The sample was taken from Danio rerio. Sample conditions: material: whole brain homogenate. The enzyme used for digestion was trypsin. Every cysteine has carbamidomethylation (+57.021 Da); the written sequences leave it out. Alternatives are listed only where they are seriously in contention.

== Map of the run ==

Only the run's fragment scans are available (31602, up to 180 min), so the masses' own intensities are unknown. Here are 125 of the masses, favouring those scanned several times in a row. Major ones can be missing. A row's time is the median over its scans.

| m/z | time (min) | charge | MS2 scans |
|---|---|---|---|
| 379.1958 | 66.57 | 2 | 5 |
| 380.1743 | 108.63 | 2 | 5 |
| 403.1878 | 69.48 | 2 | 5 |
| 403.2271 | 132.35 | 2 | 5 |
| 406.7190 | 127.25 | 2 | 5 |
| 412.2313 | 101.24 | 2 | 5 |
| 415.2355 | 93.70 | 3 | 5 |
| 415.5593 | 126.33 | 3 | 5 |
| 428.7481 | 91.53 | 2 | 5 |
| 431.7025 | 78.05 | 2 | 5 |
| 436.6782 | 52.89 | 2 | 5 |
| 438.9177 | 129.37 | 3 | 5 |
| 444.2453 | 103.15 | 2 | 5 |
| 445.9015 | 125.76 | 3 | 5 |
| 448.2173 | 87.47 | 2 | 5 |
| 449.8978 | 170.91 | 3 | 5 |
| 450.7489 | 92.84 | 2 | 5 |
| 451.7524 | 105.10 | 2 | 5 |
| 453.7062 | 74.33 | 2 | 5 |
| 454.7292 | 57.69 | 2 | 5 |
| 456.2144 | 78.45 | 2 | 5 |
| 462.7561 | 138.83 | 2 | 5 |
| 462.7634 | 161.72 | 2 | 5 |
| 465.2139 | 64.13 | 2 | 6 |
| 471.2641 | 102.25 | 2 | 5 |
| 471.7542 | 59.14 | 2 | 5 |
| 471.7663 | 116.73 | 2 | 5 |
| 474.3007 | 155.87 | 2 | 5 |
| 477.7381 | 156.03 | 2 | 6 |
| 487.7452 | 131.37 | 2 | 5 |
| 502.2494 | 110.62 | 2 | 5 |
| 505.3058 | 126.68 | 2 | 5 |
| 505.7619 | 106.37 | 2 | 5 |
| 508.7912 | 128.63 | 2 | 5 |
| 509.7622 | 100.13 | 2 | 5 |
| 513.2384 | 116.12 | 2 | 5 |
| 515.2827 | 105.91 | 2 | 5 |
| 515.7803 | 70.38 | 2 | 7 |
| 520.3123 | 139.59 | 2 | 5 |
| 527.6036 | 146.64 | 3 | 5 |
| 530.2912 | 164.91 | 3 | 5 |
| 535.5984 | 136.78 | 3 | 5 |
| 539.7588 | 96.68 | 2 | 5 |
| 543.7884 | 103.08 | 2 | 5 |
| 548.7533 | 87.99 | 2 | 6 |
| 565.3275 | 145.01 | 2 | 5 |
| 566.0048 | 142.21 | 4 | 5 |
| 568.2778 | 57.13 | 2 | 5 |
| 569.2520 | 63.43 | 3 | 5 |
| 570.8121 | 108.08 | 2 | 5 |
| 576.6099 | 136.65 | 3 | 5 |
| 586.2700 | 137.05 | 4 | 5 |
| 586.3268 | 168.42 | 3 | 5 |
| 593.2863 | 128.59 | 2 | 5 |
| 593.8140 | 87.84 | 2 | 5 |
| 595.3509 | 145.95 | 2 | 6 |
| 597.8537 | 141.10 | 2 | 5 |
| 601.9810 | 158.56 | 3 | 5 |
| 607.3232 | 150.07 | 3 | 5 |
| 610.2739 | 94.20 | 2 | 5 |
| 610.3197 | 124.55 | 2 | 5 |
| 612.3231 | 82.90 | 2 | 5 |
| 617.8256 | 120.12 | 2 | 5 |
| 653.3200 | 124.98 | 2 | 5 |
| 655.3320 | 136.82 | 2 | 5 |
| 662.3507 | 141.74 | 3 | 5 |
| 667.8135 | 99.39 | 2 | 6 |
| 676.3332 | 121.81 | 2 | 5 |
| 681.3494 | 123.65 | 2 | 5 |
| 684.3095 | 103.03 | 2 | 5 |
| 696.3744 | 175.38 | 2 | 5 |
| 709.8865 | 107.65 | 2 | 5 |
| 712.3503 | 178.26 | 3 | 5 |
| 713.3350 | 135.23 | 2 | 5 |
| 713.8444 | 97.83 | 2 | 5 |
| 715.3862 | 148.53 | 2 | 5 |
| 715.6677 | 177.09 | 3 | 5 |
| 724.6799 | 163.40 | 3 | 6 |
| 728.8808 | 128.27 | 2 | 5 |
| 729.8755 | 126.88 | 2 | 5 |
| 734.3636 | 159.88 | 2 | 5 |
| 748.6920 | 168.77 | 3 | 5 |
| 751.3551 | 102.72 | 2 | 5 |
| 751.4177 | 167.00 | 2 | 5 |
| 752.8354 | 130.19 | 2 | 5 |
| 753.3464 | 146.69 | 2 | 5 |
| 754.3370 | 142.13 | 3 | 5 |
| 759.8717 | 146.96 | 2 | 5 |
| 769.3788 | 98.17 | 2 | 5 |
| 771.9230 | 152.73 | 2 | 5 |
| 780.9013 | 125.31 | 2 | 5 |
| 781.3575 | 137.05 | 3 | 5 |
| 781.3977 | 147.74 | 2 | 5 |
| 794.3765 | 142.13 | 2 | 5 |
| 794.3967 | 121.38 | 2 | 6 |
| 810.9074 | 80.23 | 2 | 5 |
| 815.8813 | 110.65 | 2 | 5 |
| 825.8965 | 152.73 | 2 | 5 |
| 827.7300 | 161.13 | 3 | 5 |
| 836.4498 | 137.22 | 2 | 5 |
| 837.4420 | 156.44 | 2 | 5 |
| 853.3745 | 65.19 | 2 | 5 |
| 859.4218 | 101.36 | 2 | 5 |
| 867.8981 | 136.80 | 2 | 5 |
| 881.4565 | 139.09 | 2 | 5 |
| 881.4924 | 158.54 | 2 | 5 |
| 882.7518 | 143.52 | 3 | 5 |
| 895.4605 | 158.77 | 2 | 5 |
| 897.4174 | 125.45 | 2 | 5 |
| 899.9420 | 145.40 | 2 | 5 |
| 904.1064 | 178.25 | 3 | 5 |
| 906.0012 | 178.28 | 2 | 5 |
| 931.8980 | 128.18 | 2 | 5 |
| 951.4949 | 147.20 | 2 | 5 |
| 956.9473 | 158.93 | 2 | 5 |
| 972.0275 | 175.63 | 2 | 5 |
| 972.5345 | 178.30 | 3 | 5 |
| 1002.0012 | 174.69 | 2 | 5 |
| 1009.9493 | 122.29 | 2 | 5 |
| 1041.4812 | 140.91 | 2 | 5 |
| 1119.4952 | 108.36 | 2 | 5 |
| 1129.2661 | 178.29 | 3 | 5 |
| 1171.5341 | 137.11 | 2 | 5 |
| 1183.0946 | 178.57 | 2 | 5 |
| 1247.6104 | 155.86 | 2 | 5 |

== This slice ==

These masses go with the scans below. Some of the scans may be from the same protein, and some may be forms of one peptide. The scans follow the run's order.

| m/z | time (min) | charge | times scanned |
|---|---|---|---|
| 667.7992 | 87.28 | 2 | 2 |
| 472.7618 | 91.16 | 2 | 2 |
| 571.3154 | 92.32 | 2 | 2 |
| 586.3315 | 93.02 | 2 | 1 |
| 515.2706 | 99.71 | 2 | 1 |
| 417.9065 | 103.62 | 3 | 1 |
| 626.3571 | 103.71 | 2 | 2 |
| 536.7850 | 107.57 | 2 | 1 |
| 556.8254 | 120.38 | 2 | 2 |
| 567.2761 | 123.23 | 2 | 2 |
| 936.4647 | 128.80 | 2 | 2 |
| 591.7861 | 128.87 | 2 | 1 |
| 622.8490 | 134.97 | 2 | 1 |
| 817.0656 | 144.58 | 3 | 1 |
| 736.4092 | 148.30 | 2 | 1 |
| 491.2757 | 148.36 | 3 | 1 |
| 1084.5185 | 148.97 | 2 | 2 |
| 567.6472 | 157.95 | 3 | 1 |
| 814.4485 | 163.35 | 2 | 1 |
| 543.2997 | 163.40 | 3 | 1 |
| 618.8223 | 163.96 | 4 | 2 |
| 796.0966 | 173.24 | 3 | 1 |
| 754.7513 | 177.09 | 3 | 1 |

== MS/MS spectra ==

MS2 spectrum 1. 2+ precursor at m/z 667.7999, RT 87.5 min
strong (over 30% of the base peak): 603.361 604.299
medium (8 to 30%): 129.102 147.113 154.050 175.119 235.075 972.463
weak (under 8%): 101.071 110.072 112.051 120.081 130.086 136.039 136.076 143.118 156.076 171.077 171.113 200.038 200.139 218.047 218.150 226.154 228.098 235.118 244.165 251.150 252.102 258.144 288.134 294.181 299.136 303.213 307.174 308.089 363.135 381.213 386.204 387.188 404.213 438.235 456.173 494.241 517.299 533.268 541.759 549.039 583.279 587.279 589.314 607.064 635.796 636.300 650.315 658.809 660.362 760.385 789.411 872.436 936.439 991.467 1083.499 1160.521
Annotated peaks: y1 147.113; y3 404.213; y4 517.299; y6 760.385; y8 972.463; b2 235.075; b3 363.135; y1-H2O 129.102; y1-NH3 130.086; y2-H2O 258.144; y3-H2O 386.204; y3-NH3 387.188; y9-NH3 1083.499; y9-H2O²⁺ 541.759; b2-CH4SO 171.077; b3-CH4SO 299.136; precursor-CH4SO²⁺ 635.796; immonium Q 101.071; precursor-CH4SO²⁺ isotope 636.300
Shortlist:
- SM[+15.9949]QPDDQLQEK, 0.99
Protein: Kinectin 1 (ktn1, E7F049)

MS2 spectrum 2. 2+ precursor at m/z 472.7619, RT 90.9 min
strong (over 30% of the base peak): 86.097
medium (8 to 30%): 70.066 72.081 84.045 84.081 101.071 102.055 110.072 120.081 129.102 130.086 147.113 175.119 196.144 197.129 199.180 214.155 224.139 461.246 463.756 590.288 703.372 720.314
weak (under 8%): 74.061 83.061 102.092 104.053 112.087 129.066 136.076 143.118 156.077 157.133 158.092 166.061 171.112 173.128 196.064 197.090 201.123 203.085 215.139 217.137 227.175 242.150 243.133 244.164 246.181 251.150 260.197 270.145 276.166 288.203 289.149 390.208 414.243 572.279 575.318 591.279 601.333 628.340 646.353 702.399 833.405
Annotated peaks: y1 175.119; y3 390.208; y4 461.246; y5 590.288; y6 703.372; b2 242.150; y1-NH3 158.092; y5-H2O 572.279; b2-H2O 224.139; a1 101.071; a2 214.155; precursor-H2O²⁺ 463.756; internal LL-CO 199.180; internal LE-CO 215.139; internal LL 227.175; internal LE 243.133; immonium E-H2O 84.045; immonium L/I 86.097; immonium E 102.055; immonium R-NH3 112.087
Shortlist:
- QLLEASQR, 0.99
Protein: Kinectin 1 (ktn1, E7F049)

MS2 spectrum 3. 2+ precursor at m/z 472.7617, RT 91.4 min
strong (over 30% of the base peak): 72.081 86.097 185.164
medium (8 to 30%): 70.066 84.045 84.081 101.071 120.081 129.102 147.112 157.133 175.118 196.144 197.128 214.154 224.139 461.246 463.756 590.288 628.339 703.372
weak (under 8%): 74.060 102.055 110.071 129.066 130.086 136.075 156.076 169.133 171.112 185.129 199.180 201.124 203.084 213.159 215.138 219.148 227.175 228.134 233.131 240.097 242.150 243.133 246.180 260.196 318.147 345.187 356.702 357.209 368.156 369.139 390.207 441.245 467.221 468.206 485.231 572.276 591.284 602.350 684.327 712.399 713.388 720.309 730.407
Same precursor as scan 2 and at about the same time. Recurring here: that scan's b2, y1, y3, y4, y5 and y6.
Annotated peaks: y1 175.118; y3 390.207; y4 461.246; y5 590.288; y6 703.372; b2 242.150; y5-H2O 572.276; b2-H2O 224.139; a1 101.071; a2 214.154; precursor-H2O²⁺ 463.756; immonium E-H2O 84.045; immonium L/I 86.097; immonium E 102.055
Shortlist:
- QLLEASQR, 0.99
Protein: Kinectin 1 (ktn1, E7F049)

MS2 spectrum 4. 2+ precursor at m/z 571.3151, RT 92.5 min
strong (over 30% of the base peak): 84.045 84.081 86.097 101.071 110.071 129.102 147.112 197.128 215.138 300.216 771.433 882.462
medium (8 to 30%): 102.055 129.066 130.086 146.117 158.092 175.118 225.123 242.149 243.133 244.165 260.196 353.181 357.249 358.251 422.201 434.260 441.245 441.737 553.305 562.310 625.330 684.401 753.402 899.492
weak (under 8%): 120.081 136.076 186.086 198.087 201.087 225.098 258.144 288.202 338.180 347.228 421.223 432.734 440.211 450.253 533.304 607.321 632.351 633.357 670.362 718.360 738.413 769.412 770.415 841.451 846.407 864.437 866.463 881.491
Annotated peaks: y1 147.112; y2 260.196; y3 347.228; y4 434.260; y6 684.401; y7 771.433; y8 899.492; y8²⁺ 450.253; b2 243.133; y1-H2O 129.102; y1-NH3 130.086; y8-NH3 882.462; y8-H2O²⁺ 441.245; y8-NH3²⁺ 441.737; b2-H2O 225.123; b3-H2O 353.181; b4-H2O 440.211; a1 102.055; a2 215.138; precursor-H2O²⁺ 562.310; internal HS 225.098; internal IQ 242.149; internal SLH 338.180; immonium E-H2O 84.045; immonium K-NH3 84.081; immonium L/I 86.097; immonium Q 101.071; immonium H 110.071
Shortlist:
- EIQSLHSSLK, 0.99
Protein: Kinectin 1 (ktn1, E7F049)

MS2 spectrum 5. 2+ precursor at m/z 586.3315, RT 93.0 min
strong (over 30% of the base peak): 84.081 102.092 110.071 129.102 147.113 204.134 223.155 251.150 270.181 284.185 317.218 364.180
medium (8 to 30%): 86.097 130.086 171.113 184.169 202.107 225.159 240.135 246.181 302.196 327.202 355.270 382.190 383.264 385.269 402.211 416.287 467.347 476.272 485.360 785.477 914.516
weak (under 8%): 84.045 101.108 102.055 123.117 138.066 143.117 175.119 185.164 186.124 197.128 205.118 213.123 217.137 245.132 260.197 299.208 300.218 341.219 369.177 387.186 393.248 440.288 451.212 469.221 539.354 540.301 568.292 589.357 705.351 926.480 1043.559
Annotated peaks: y1 147.113; y2 246.181; y4 476.272; y5 589.357; y7 785.477; y8 914.516; y9 1043.559; b3 387.186; b8 926.480; y1-H2O 129.102; y1-NH3 130.086; b2-H2O 240.135; b3-H2O 369.177; a1 101.108; immonium E-H2O 84.045; immonium K-NH3 84.081; immonium L/I 86.097; immonium E 102.055
Shortlist:
- KEEPVITEVK, 0.90
Protein: Kinectin 1 (ktn1, E7F049)

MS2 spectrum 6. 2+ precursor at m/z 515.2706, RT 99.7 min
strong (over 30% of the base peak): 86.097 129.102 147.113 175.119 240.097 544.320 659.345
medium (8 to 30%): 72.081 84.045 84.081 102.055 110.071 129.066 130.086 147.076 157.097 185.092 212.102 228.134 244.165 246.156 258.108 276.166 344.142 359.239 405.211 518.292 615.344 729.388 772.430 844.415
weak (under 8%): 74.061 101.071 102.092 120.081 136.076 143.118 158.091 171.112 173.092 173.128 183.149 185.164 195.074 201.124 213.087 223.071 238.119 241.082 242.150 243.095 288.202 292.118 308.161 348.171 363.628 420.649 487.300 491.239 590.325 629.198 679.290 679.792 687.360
Annotated peaks: y1 175.119; y2 246.156; y3 359.239; y4 487.300; y5 544.320; y6 659.345; y7 772.430; b2 258.108; y1-NH3 158.091; b2-H2O 240.097; b2-NH3 241.082; a1 102.055; immonium E-H2O 84.045; immonium L/I 86.097; immonium Q 101.071
Shortlist:
- EQLDGQIAR, 0.99
Protein: Kinectin 1 (ktn1, E7F049)
Likely interfering peptide: SPDCTHDNPLETR/3 at m/z 514.56, with b2 185.092; y2 276.166; y3 405.211; y4 518.292; y5 615.344; y6 729.388; y7 844.415

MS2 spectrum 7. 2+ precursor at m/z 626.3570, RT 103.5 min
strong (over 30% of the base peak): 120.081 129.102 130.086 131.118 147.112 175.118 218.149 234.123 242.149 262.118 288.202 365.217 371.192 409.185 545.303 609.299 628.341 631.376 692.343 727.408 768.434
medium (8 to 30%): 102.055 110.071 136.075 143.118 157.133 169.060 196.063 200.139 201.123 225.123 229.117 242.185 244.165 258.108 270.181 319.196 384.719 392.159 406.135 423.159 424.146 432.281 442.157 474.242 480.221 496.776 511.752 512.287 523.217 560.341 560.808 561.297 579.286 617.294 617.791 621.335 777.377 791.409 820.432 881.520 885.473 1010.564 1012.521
Annotated peaks: y1 147.112; y2 218.149; y3 319.196; y4 432.281; y5 560.341; y6 631.376; y7 768.434; y7²⁺ 384.719; y8 881.520; y9 1010.564; b2 242.149; b3 371.192; b5 621.335; b7 820.432; y1-H2O 129.102; y1-NH3 130.086; y2-H2O 200.139; y2-NH3 201.123; y9-H2O²⁺ 496.776; y10-H2O²⁺ 560.808; y10-NH3²⁺ 561.297; b2-NH3 225.123; immonium E 102.055; immonium H 110.071
Shortlist:
- LQELHAQLTAK, 0.99
Protein: Kinectin 1 (ktn1, E7F049)

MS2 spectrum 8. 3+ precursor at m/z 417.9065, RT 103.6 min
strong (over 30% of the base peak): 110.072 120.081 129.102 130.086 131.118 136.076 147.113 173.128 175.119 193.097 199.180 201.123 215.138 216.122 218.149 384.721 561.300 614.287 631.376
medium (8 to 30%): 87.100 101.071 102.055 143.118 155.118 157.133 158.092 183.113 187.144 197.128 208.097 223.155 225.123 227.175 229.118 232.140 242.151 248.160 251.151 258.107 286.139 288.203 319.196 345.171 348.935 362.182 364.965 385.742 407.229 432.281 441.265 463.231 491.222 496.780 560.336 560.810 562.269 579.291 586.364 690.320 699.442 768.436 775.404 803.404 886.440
Same neutral mass as scan 7, in a different charge state and at about the same time. The peaks in common include that scan's y1, y2, y3, y4, y5, y6, y7 and y7²⁺.
Annotated peaks: y1 147.113; y2 218.149; y3 319.196; y4 432.281; y5 560.336; y6 631.376; y7 768.436; y7²⁺ 384.721; y8²⁺ 441.265; b2 242.151; y1-H2O 129.102; y1-NH3 130.086; y2-NH3 201.123; y9-H2O²⁺ 496.780; y10-H2O²⁺ 560.810; y10-NH3²⁺ 561.300; b2-NH3 225.123; b7-NH3 803.404; immonium Q 101.071; immonium E 102.055; immonium H 110.072
Shortlist:
- LQELHAQLTAK, 0.99
Protein: Kinectin 1 (ktn1, E7F049)

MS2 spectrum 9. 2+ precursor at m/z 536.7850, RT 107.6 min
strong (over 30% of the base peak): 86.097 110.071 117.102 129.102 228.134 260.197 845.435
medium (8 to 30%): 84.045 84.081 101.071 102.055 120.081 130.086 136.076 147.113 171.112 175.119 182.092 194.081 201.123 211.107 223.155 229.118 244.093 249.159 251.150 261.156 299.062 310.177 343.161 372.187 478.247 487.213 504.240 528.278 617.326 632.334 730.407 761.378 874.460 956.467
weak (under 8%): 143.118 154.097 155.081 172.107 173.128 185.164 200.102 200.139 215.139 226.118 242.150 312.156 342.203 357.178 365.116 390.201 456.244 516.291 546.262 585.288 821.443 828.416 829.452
Annotated peaks: y1 147.113; y2 261.156; y3 390.201; y4 504.240; y5 617.326; y6 730.407; y7 845.435; b2 228.134; b3 343.161; b4 456.244; y1-H2O 129.102; y1-NH3 130.086; y3-H2O 372.187; y4-NH3 487.213; y7-NH3 828.416; y8-NH3 956.467; y8-H2O²⁺ 478.247; b2-NH3 211.107; a2 200.139; internal DL-CO 201.123; internal DL 229.118; internal QD 244.093; internal DLL 342.203; internal QDL 357.178; immonium E-H2O 84.045; immonium K-NH3 84.081; immonium L/I 86.097; immonium Q 101.071; immonium E 102.055
Shortlist:
- VQDLLNENK, 0.99
Protein: Kinectin 1 (ktn1, E7F049)

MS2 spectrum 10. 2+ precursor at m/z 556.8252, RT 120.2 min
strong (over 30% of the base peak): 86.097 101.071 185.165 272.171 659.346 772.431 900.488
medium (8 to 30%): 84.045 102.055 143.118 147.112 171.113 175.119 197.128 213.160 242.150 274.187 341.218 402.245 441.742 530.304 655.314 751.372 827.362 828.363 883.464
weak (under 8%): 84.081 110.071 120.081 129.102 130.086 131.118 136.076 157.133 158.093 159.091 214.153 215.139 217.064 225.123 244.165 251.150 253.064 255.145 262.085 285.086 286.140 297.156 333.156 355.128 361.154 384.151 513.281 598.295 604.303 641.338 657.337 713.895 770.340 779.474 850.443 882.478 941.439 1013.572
Annotated peaks: y1 175.119; y2 274.187; y3 402.245; y4 530.304; y5 659.346; y6 772.431; y7 900.488; y8 1013.572; b2 213.160; b3 341.218; y1-NH3 158.093; y4-NH3 513.281; y5-H2O 641.338; y7-H2O 882.478; y7-NH3 883.464; y7-H2O²⁺ 441.742; a2 185.165; internal LQ-CO 214.153; internal LQ 242.150; immonium E-H2O 84.045; immonium L/I 86.097; immonium Q 101.071; immonium E 102.055
Shortlist:
- VLQLEQQVR, 0.99
Protein: Kinectin 1 (ktn1, E7F049)
Likely interfering peptide: GLLGDGPNDPR/2 at m/z 555.78, with b2 171.113; y2 272.171; y5 598.295; y6 655.314; y7 770.340; y8 827.362

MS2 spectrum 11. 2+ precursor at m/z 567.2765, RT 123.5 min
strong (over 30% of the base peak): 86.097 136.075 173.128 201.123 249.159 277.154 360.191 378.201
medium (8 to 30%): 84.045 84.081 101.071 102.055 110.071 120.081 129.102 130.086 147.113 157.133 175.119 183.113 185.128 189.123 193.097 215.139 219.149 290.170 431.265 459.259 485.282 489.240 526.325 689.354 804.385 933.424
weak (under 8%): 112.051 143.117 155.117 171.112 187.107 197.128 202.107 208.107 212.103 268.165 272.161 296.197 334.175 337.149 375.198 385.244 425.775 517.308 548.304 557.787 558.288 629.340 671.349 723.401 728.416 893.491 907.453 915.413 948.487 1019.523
Annotated peaks: y1 175.119; y3 375.198; y4 489.240; y6 689.354; y7 804.385; y8 933.424; b2 201.123; y6-H2O 671.349; y8-H2O 915.413; b2-H2O 183.113; a2 173.128; immonium E-H2O 84.045; immonium L/I 86.097; immonium E 102.055
Shortlist:
- SLEDSLNAER, 0.99
Protein: Kinectin 1 (ktn1, E7F049)

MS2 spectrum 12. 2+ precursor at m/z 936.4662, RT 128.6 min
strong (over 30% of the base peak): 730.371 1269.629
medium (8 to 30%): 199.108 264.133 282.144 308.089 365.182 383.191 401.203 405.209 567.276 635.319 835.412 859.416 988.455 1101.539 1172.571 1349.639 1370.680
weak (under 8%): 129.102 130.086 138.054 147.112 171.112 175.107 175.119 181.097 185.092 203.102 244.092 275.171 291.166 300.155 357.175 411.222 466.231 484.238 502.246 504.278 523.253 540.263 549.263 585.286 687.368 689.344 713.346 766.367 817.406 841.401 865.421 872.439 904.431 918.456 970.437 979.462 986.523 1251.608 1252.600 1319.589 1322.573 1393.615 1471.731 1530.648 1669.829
Annotated peaks: y1 147.112; y3 291.166; y4 405.209; y5 504.278; y7 730.371; y8 859.416; y9 988.455; y10 1101.539; y11 1172.571; y12 1269.629; y12²⁺ 635.319; y13 1370.680; y14 1471.731; y16 1669.829; y16²⁺ 835.412; b2 203.102; b3 300.155; b4 401.203; b5 502.246; y1-H2O 129.102; y1-NH3 130.086; y7-NH3 713.346; y8-H2O 841.401; y9-H2O 970.437; y12-H2O 1251.608; y12-NH3 1252.600; b2-H2O 185.092; b3-H2O 282.144; b4-H2O 383.191; b5-H2O 484.238; b6-H2O 585.286; a2 175.107; internal TP-CO 171.112; internal TP-H2O 181.097; internal TP 199.108; internal PALE 411.222; internal PALEE 540.263
Shortlist:
- TTPTTTPALEEPEVNGSK, 0.99
Protein: Kinectin 1 (ktn1, E7F049)

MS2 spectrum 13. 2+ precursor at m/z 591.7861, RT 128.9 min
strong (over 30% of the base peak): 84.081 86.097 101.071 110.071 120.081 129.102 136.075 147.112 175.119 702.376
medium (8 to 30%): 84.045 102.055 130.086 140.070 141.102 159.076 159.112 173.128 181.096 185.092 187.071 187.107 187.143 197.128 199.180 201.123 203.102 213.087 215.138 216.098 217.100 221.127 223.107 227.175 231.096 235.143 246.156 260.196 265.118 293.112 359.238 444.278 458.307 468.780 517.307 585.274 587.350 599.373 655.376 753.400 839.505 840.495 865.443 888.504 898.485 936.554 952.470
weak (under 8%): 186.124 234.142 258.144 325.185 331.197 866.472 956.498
Annotated peaks: y1 175.119; y2 246.156; y3 359.238; y4 458.307; y5 587.350; y6 702.376; y7 865.443; y8 952.470; b2 231.096; b2-H2O 213.087; a1 102.055; a2 203.102; immonium E-H2O 84.045; immonium L/I 86.097; immonium Y 136.075
Shortlist:
- ETSYDEVLAR, 0.99
Protein: Kinectin 1 (ktn1, E7F049)

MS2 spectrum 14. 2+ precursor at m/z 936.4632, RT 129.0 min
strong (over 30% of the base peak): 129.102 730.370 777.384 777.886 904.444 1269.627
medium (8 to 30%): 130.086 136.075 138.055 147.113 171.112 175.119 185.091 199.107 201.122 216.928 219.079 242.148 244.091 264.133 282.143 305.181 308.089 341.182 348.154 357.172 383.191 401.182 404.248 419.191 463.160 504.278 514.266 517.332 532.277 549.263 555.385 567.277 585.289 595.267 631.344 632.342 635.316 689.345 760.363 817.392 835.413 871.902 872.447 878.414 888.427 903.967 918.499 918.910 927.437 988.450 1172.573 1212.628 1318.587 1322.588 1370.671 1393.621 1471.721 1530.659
The same precursor as scan 12 and at about the same time. Recurring here: that scan's y7, y9, y11, y12, y12²⁺, y13, y14 and y16²⁺.
Annotated peaks: y1 147.113; y5 504.278; y7 730.370; y9 988.450; y11 1172.573; y12 1269.627; y12²⁺ 635.316; y13 1370.671; y14 1471.721; y16²⁺ 835.413; y1-H2O 129.102; y1-NH3 130.086; y15-H2O²⁺ 777.886; b2-H2O 185.091; b3-H2O 282.143; b4-H2O 383.191; b6-H2O 585.289
Shortlist:
- TTPTTTPALEEPEVNGSK, 0.99
Protein: Kinectin 1 (ktn1, E7F049)

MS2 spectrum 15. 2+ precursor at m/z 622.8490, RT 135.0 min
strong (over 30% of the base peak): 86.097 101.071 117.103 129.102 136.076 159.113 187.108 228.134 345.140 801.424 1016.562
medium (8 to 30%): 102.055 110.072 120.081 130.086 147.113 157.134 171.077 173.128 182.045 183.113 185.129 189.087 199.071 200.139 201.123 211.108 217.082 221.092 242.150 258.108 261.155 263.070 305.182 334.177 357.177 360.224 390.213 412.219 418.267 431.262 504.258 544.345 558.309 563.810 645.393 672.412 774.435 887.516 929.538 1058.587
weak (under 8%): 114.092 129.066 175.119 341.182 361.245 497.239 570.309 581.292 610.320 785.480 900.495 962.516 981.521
Annotated peaks: y1 147.113; y2 261.155; y3 360.224; y4 431.262; y5 544.345; y6 672.412; y7 785.480; y9 929.538; y10 1058.587; b2 187.108; y1-H2O 129.102; y1-NH3 130.086; a2 159.113; immonium L/I 86.097; immonium Q 101.071; immonium E 102.055
Shortlist:
- SVEGSLQLAVNK, 0.99
Protein: Kinectin 1 (ktn1, E7F049)
Likely interfering peptide: VQELEGGLISAK/2 at m/z 622.35, with b2 228.134; y3 305.182; b3 357.177; y4 418.267; y7 645.393; y8 774.435; y9 887.516; y10 1016.562

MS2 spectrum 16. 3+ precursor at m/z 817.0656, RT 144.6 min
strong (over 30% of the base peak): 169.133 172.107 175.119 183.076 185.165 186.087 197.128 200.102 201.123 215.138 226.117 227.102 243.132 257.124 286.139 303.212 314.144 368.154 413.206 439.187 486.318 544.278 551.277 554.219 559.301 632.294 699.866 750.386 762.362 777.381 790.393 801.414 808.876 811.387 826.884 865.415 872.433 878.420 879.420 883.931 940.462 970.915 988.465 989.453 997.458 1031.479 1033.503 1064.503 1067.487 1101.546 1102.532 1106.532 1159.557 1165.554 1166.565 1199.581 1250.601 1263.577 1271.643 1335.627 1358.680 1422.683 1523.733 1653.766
Annotated peaks: y2 303.212; y8 1064.503; y9 1165.554; y12 1422.683; y13 1523.733; y13²⁺ 762.362; y14²⁺ 826.884; b2 200.102; b3 257.124; y9-CH4SO 1101.546; y12-CH4SO 1358.680; b2-NH3 183.076; b4-NH3 368.154; b5-NH3 439.187; b6-NH3 554.219; a2 172.107; precursor-NH3³⁺ 811.387; y9 isotope 1166.565
Shortlist:
- QAGQADLIETSGLTQM[+15.9949]EEIDRK, 0.90
Protein: Kinectin 1 (ktn1, E7F049)

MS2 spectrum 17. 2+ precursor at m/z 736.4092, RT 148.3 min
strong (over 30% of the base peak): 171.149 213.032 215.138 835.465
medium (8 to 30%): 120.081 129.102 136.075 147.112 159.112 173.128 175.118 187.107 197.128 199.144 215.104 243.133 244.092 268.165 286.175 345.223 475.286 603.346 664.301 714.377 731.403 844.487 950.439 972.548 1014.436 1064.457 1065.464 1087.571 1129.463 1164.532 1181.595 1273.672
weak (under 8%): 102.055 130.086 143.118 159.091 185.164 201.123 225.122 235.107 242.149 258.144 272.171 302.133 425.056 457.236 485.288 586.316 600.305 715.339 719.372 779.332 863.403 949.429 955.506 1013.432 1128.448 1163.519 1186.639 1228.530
Annotated peaks: y1 147.112; y4 475.286; y5 603.346; y6 731.403; y7 844.487; y8 972.548; y9 1087.571; y10 1186.639; y11 1273.672; b2 199.144; b3 286.175; y1-H2O 129.102; y1-NH3 130.086; y2-NH3 258.144; y5-NH3 586.316; y6-NH3 714.377; b3-H2O 268.165; a2 171.149; internal SVD 302.133; internal LQQS 457.236
Shortlist:
- VVSVDQLQQSLQK, 0.99
Protein: Kinectin 1 (ktn1, E7F049)

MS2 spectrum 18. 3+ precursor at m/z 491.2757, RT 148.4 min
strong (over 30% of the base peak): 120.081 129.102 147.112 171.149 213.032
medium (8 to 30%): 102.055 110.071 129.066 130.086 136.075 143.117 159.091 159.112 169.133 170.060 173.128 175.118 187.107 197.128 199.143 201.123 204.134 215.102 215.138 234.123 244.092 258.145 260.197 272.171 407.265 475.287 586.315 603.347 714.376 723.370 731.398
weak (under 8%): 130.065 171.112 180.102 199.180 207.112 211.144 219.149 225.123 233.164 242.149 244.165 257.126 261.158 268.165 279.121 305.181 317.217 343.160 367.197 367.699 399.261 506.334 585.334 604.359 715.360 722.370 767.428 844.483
The same neutral mass as scan 17, at another charge and at about the same time. Shared peaks include that scan's b2, y1, y4, y5, y6 and y7.
Annotated peaks: y1 147.112; y4 475.287; y5 603.347; y6 731.398; y7 844.483; b2 199.143; y1-H2O 129.102; y1-NH3 130.086; y2-NH3 258.145; y5-H2O 585.334; y5-NH3 586.315; y6-NH3 714.376; b3-H2O 268.165; a2 171.149; internal VDQ 343.160
Shortlist:
- VVSVDQLQQSLQK, 0.99
Protein: Kinectin 1 (ktn1, E7F049)

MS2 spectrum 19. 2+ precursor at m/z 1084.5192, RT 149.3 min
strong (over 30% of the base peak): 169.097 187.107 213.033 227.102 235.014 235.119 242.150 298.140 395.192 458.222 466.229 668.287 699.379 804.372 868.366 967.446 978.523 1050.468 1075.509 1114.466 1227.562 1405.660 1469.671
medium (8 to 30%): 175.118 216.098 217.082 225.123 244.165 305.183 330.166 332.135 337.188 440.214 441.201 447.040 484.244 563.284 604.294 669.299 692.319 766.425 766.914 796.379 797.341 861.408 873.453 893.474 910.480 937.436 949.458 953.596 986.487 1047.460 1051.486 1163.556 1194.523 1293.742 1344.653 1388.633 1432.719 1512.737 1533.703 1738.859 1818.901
Annotated peaks: y3 305.183; y6 668.287; y7 797.341; y8 868.366; y9 967.446; y10 1114.466; y11 1227.562; y13 1469.671; b2 242.150; b4 458.222; b6 699.379; y6-CH4SO 604.294; y8-CH4SO 804.372; y11-CH4SO 1163.556; y12-H2O²⁺ 669.299; y13-CH4SO 1405.660; b2-NH3 225.123; b4-H2O 440.214; b4-NH3 441.201; b7-NH3 796.379; precursor-H2O²⁺ 1075.509; internal SEL 330.166
Shortlist:
- IQSELQNQIM[+15.9949]VAESEM[+15.9949]ASK, 0.99
Protein: Kinectin 1 (ktn1, E7F049)

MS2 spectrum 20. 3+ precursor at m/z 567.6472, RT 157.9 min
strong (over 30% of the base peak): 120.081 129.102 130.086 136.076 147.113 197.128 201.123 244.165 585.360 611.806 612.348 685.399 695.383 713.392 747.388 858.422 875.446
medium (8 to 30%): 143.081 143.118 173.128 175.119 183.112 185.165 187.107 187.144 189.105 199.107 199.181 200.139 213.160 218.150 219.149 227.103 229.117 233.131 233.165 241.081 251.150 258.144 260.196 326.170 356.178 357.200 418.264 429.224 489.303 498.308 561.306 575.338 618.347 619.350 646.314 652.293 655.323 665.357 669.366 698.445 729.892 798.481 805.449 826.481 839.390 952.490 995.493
Annotated peaks: y1 147.113; y2 218.150; y4 418.264; y5 489.303; y6 618.347; y7 747.388; y8 875.446; b4 498.308; b5 612.348; b6 713.392; b6²⁺ 357.200; b7 826.481; y1-H2O 129.102; y1-NH3 130.086; y2-H2O 200.139; y2-NH3 201.123; y8-NH3 858.422; y8-H2O²⁺ 429.224; b6-H2O 695.383; a6 685.399; a7 798.481
Shortlist:
- DRLLNTLQEEASIAK, 0.99
Protein: Kinectin 1 (ktn1, E7F049)

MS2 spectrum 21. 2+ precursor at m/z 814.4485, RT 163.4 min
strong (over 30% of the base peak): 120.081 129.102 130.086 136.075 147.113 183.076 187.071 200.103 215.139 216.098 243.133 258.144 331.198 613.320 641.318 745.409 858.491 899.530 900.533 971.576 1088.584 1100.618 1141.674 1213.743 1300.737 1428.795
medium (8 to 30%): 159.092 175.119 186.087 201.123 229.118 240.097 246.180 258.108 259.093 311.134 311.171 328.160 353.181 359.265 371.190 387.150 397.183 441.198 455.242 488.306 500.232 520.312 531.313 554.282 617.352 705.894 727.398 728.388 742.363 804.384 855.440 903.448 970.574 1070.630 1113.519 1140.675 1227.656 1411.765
Annotated peaks: y1 147.113; y2 246.180; y3 359.265; y4 488.306; y5 617.352; y6 745.409; y7 858.491; y8 971.576; y9 1100.618; y11 1300.737; y12 1428.795; b2 200.103; b3 328.160; y1-H2O 129.102; y1-NH3 130.086; y6-H2O 727.398; y6-NH3 728.388; y12-NH3 1411.765; y12-H2O²⁺ 705.894; b2-NH3 183.076; b3-NH3 311.134; b4-H2O 397.183; internal SL 201.123; internal LE-CO 215.139; internal QS 216.098; internal QE-H2O 240.097; internal LE 243.133; internal QE 258.108; internal EE 259.093; internal IQE-H2O 353.181; internal IQE 371.190; internal QEE 387.150; internal IQEE 500.232
Shortlist:
- AQQSLELIQEEIVK, 0.99
Protein: Kinectin 1 (ktn1, E7F049)
Likely interfering peptide: AFVHWYVGEGM[+15.9949]EEGEFSEAREDM[+15.9949]AALEK/4 at m/z 813.11, with b4 455.242; y5 531.313; b5 641.318; b6 804.384; b7 903.448

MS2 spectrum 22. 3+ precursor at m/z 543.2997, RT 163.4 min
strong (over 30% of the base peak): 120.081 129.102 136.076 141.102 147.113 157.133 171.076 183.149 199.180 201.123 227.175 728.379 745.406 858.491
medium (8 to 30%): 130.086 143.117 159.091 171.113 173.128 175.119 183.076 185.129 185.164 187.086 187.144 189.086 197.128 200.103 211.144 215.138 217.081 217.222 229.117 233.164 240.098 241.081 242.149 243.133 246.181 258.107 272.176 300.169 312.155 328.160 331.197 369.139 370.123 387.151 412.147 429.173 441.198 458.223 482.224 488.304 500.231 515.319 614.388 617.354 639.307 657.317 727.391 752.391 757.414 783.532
The same neutral mass as scan 21, at another charge and at about the same time. Recurring here: scan 21's b2, b3, y1, y2, y4, y5, y6 and y7.
Annotated peaks: y1 147.113; y2 246.181; y4 488.304; y5 617.354; y6 745.406; y7 858.491; b2 200.103; b3 328.160; b6 657.317; y1-H2O 129.102; y1-NH3 130.086; y6-H2O 727.391; y6-NH3 728.379; b2-NH3 183.076; b6-H2O 639.307; b7-H2O 752.391; a3 300.169; internal QEE-H2O 369.139; internal QEE 387.151; internal QSLE 458.223; internal IQEE 500.231
Shortlist:
- AQQSLELIQEEIVK, 0.99
Protein: Kinectin 1 (ktn1, E7F049)

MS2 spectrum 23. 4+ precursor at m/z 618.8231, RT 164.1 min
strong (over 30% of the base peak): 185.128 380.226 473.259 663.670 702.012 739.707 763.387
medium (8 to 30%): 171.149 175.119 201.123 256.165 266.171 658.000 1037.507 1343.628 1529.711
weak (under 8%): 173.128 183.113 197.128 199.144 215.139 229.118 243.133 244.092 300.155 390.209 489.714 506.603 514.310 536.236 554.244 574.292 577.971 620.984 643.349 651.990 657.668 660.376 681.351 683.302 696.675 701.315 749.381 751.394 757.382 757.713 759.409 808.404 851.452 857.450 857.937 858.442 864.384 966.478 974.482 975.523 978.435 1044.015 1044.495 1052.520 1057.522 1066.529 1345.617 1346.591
Annotated peaks: y1 175.119; y4²⁺ 266.171; y5 660.376; y6²⁺ 380.226; y8²⁺ 473.259; y10²⁺ 574.292; y12²⁺ 681.351; y13²⁺ 759.409; y13³⁺ 506.603; y15³⁺ 577.971; y16³⁺ 620.984; y17³⁺ 663.670; y18²⁺ 1052.520; y18³⁺ 702.012; y19³⁺ 739.707; y20³⁺ 763.387; b2 185.128; b3 256.165; y4-NH3 514.310; y5-NH3 643.349; y7-NH3 857.450; y14-NH3²⁺ 808.404; y15-NH3²⁺ 857.937; internal SL-CO 173.128; internal SL-H2O 183.113; internal LT-H2O 197.128; internal SL 201.123; internal LT 215.139; internal LD 229.118; internal DQ 244.092; internal ALD 300.155; y15-NH3²⁺ isotope 858.442
Shortlist:
- AIALDQEVDRLTSDADVESLRR, 0.99
Protein: Kinectin 1 (ktn1, E7F049)

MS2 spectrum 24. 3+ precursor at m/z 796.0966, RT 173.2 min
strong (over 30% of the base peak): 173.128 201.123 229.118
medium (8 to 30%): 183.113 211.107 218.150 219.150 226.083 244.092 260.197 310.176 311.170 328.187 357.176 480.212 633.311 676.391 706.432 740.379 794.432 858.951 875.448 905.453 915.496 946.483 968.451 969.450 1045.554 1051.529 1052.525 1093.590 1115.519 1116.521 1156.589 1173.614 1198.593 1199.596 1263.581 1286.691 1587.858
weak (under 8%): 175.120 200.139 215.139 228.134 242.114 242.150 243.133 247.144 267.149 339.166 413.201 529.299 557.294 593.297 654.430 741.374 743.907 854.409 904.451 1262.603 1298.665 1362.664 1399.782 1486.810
Annotated peaks: y2 260.197; y5 633.311; y7 875.448; y8 946.483; y9 1045.554; y10 1173.614; y11 1286.691; y12 1399.782; y13 1486.810; y13²⁺ 743.907; y14 1587.858; y14²⁺ 794.432; y15²⁺ 858.951; y16²⁺ 915.496; y19²⁺ 1093.590; b2 201.123; b5 557.294; y10-NH3 1156.589; b2-H2O 183.113; a2 173.128; a5 529.299; internal NL-CO 200.139; internal VE-H2O 211.107; internal LE-CO 215.139; internal EN-H2O 226.083; internal NL 228.134; internal VE 229.118; internal IQ 242.150; internal LE 243.133; internal EN 244.092; internal ENL-H2O 339.166; internal ENL 357.176
Shortlist:
- TVENLLETSLIQVANKEDELK, 0.99
Protein: Kinectin 1 (ktn1, E7F049)

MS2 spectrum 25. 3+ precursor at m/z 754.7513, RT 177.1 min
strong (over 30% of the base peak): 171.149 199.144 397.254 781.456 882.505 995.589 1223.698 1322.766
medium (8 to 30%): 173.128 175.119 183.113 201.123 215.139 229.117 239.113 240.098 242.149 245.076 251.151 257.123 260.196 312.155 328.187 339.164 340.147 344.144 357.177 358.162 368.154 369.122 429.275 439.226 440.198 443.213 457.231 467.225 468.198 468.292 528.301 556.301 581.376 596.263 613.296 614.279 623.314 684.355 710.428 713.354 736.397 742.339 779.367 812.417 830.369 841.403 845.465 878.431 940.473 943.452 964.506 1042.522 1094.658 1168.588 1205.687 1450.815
Annotated peaks: y2 260.196; y3 397.254; y4 468.292; y5 581.376; y7 781.456; y8 882.505; y9 995.589; y10 1094.658; y11 1223.698; y12 1322.766; y13 1450.815; b2 199.144; b3 328.187; b4 443.213; b5 556.301; b6 684.355; b7 812.417; b8 940.473; b10 1168.588; y11-H2O 1205.687; y15-NH3²⁺ 845.465; a2 171.149; a5 528.301; internal VE-CO 201.123; internal LT 215.139; internal VE 229.117; internal LQ 242.149; internal ED 245.076; internal HL 251.151; internal QQ 257.123; internal EDL-H2O 340.147; internal VED 344.144; internal DLQ 357.177; internal EDL 358.162; internal VEDL 457.231
Shortlist:
- VVEDLQQQVEVLTAELAHLK, 0.99
Protein: Kinectin 1 (ktn1, E7F049)

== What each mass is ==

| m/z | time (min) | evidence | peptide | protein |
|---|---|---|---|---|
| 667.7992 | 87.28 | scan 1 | SM[+15.9949]QPDDQLQEK | ktn1 |
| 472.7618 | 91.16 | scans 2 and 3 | QLLEASQR | ktn1 |
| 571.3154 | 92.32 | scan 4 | EIQSLHSSLK | ktn1 |
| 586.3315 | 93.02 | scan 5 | KEEPVITEVK | ktn1 |
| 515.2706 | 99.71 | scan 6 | EQLDGQIAR | ktn1 |
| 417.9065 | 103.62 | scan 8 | LQELHAQLTAK | ktn1 |
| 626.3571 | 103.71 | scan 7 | LQELHAQLTAK | ktn1 |
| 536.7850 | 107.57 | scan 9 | VQDLLNENK | ktn1 |
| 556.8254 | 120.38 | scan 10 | VLQLEQQVR | ktn1 |
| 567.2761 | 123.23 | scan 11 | SLEDSLNAER | ktn1 |
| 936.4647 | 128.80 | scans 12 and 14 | TTPTTTPALEEPEVNGSK | ktn1 |
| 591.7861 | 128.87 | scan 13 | ETSYDEVLAR | ktn1 |
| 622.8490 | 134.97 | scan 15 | SVEGSLQLAVNK | ktn1 |
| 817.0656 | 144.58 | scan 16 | QAGQADLIETSGLTQM[+15.9949]EEIDRK | ktn1 |
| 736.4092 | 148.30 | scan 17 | VVSVDQLQQSLQK | ktn1 |
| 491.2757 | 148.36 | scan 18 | VVSVDQLQQSLQK | ktn1 |
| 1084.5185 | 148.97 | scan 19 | IQSELQNQIM[+15.9949]VAESEM[+15.9949]ASK | ktn1 |
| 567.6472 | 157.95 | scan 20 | DRLLNTLQEEASIAK | ktn1 |
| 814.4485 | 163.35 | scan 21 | AQQSLELIQEEIVK | ktn1 |
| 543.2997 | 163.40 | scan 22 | AQQSLELIQEEIVK | ktn1 |
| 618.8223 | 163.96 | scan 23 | AIALDQEVDRLTSDADVESLRR | ktn1 |
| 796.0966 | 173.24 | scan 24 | TVENLLETSLIQVANKEDELK | ktn1 |
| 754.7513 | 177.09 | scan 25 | VVEDLQQQVEVLTAELAHLK | ktn1 |

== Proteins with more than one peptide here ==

- Scans 1, 2, 3, 4, 5, 6, 7, 8, 9, 10, 11, 12, 13, 14, 15, 16, 17, 18, 19, 20, 21, 22, 23, 24 and 25: 20 peptides of Kinectin 1 (ktn1, E7F049). These scans cover residues 33-42, 156-173, 234-243, 388-402, 457-465, 560-578, 581-590, 603-639, 678-687, 722-734, 741-761, 807-818, 825-844, 856-866, 1081-1102 and 1184-1219 of its 1262 residues.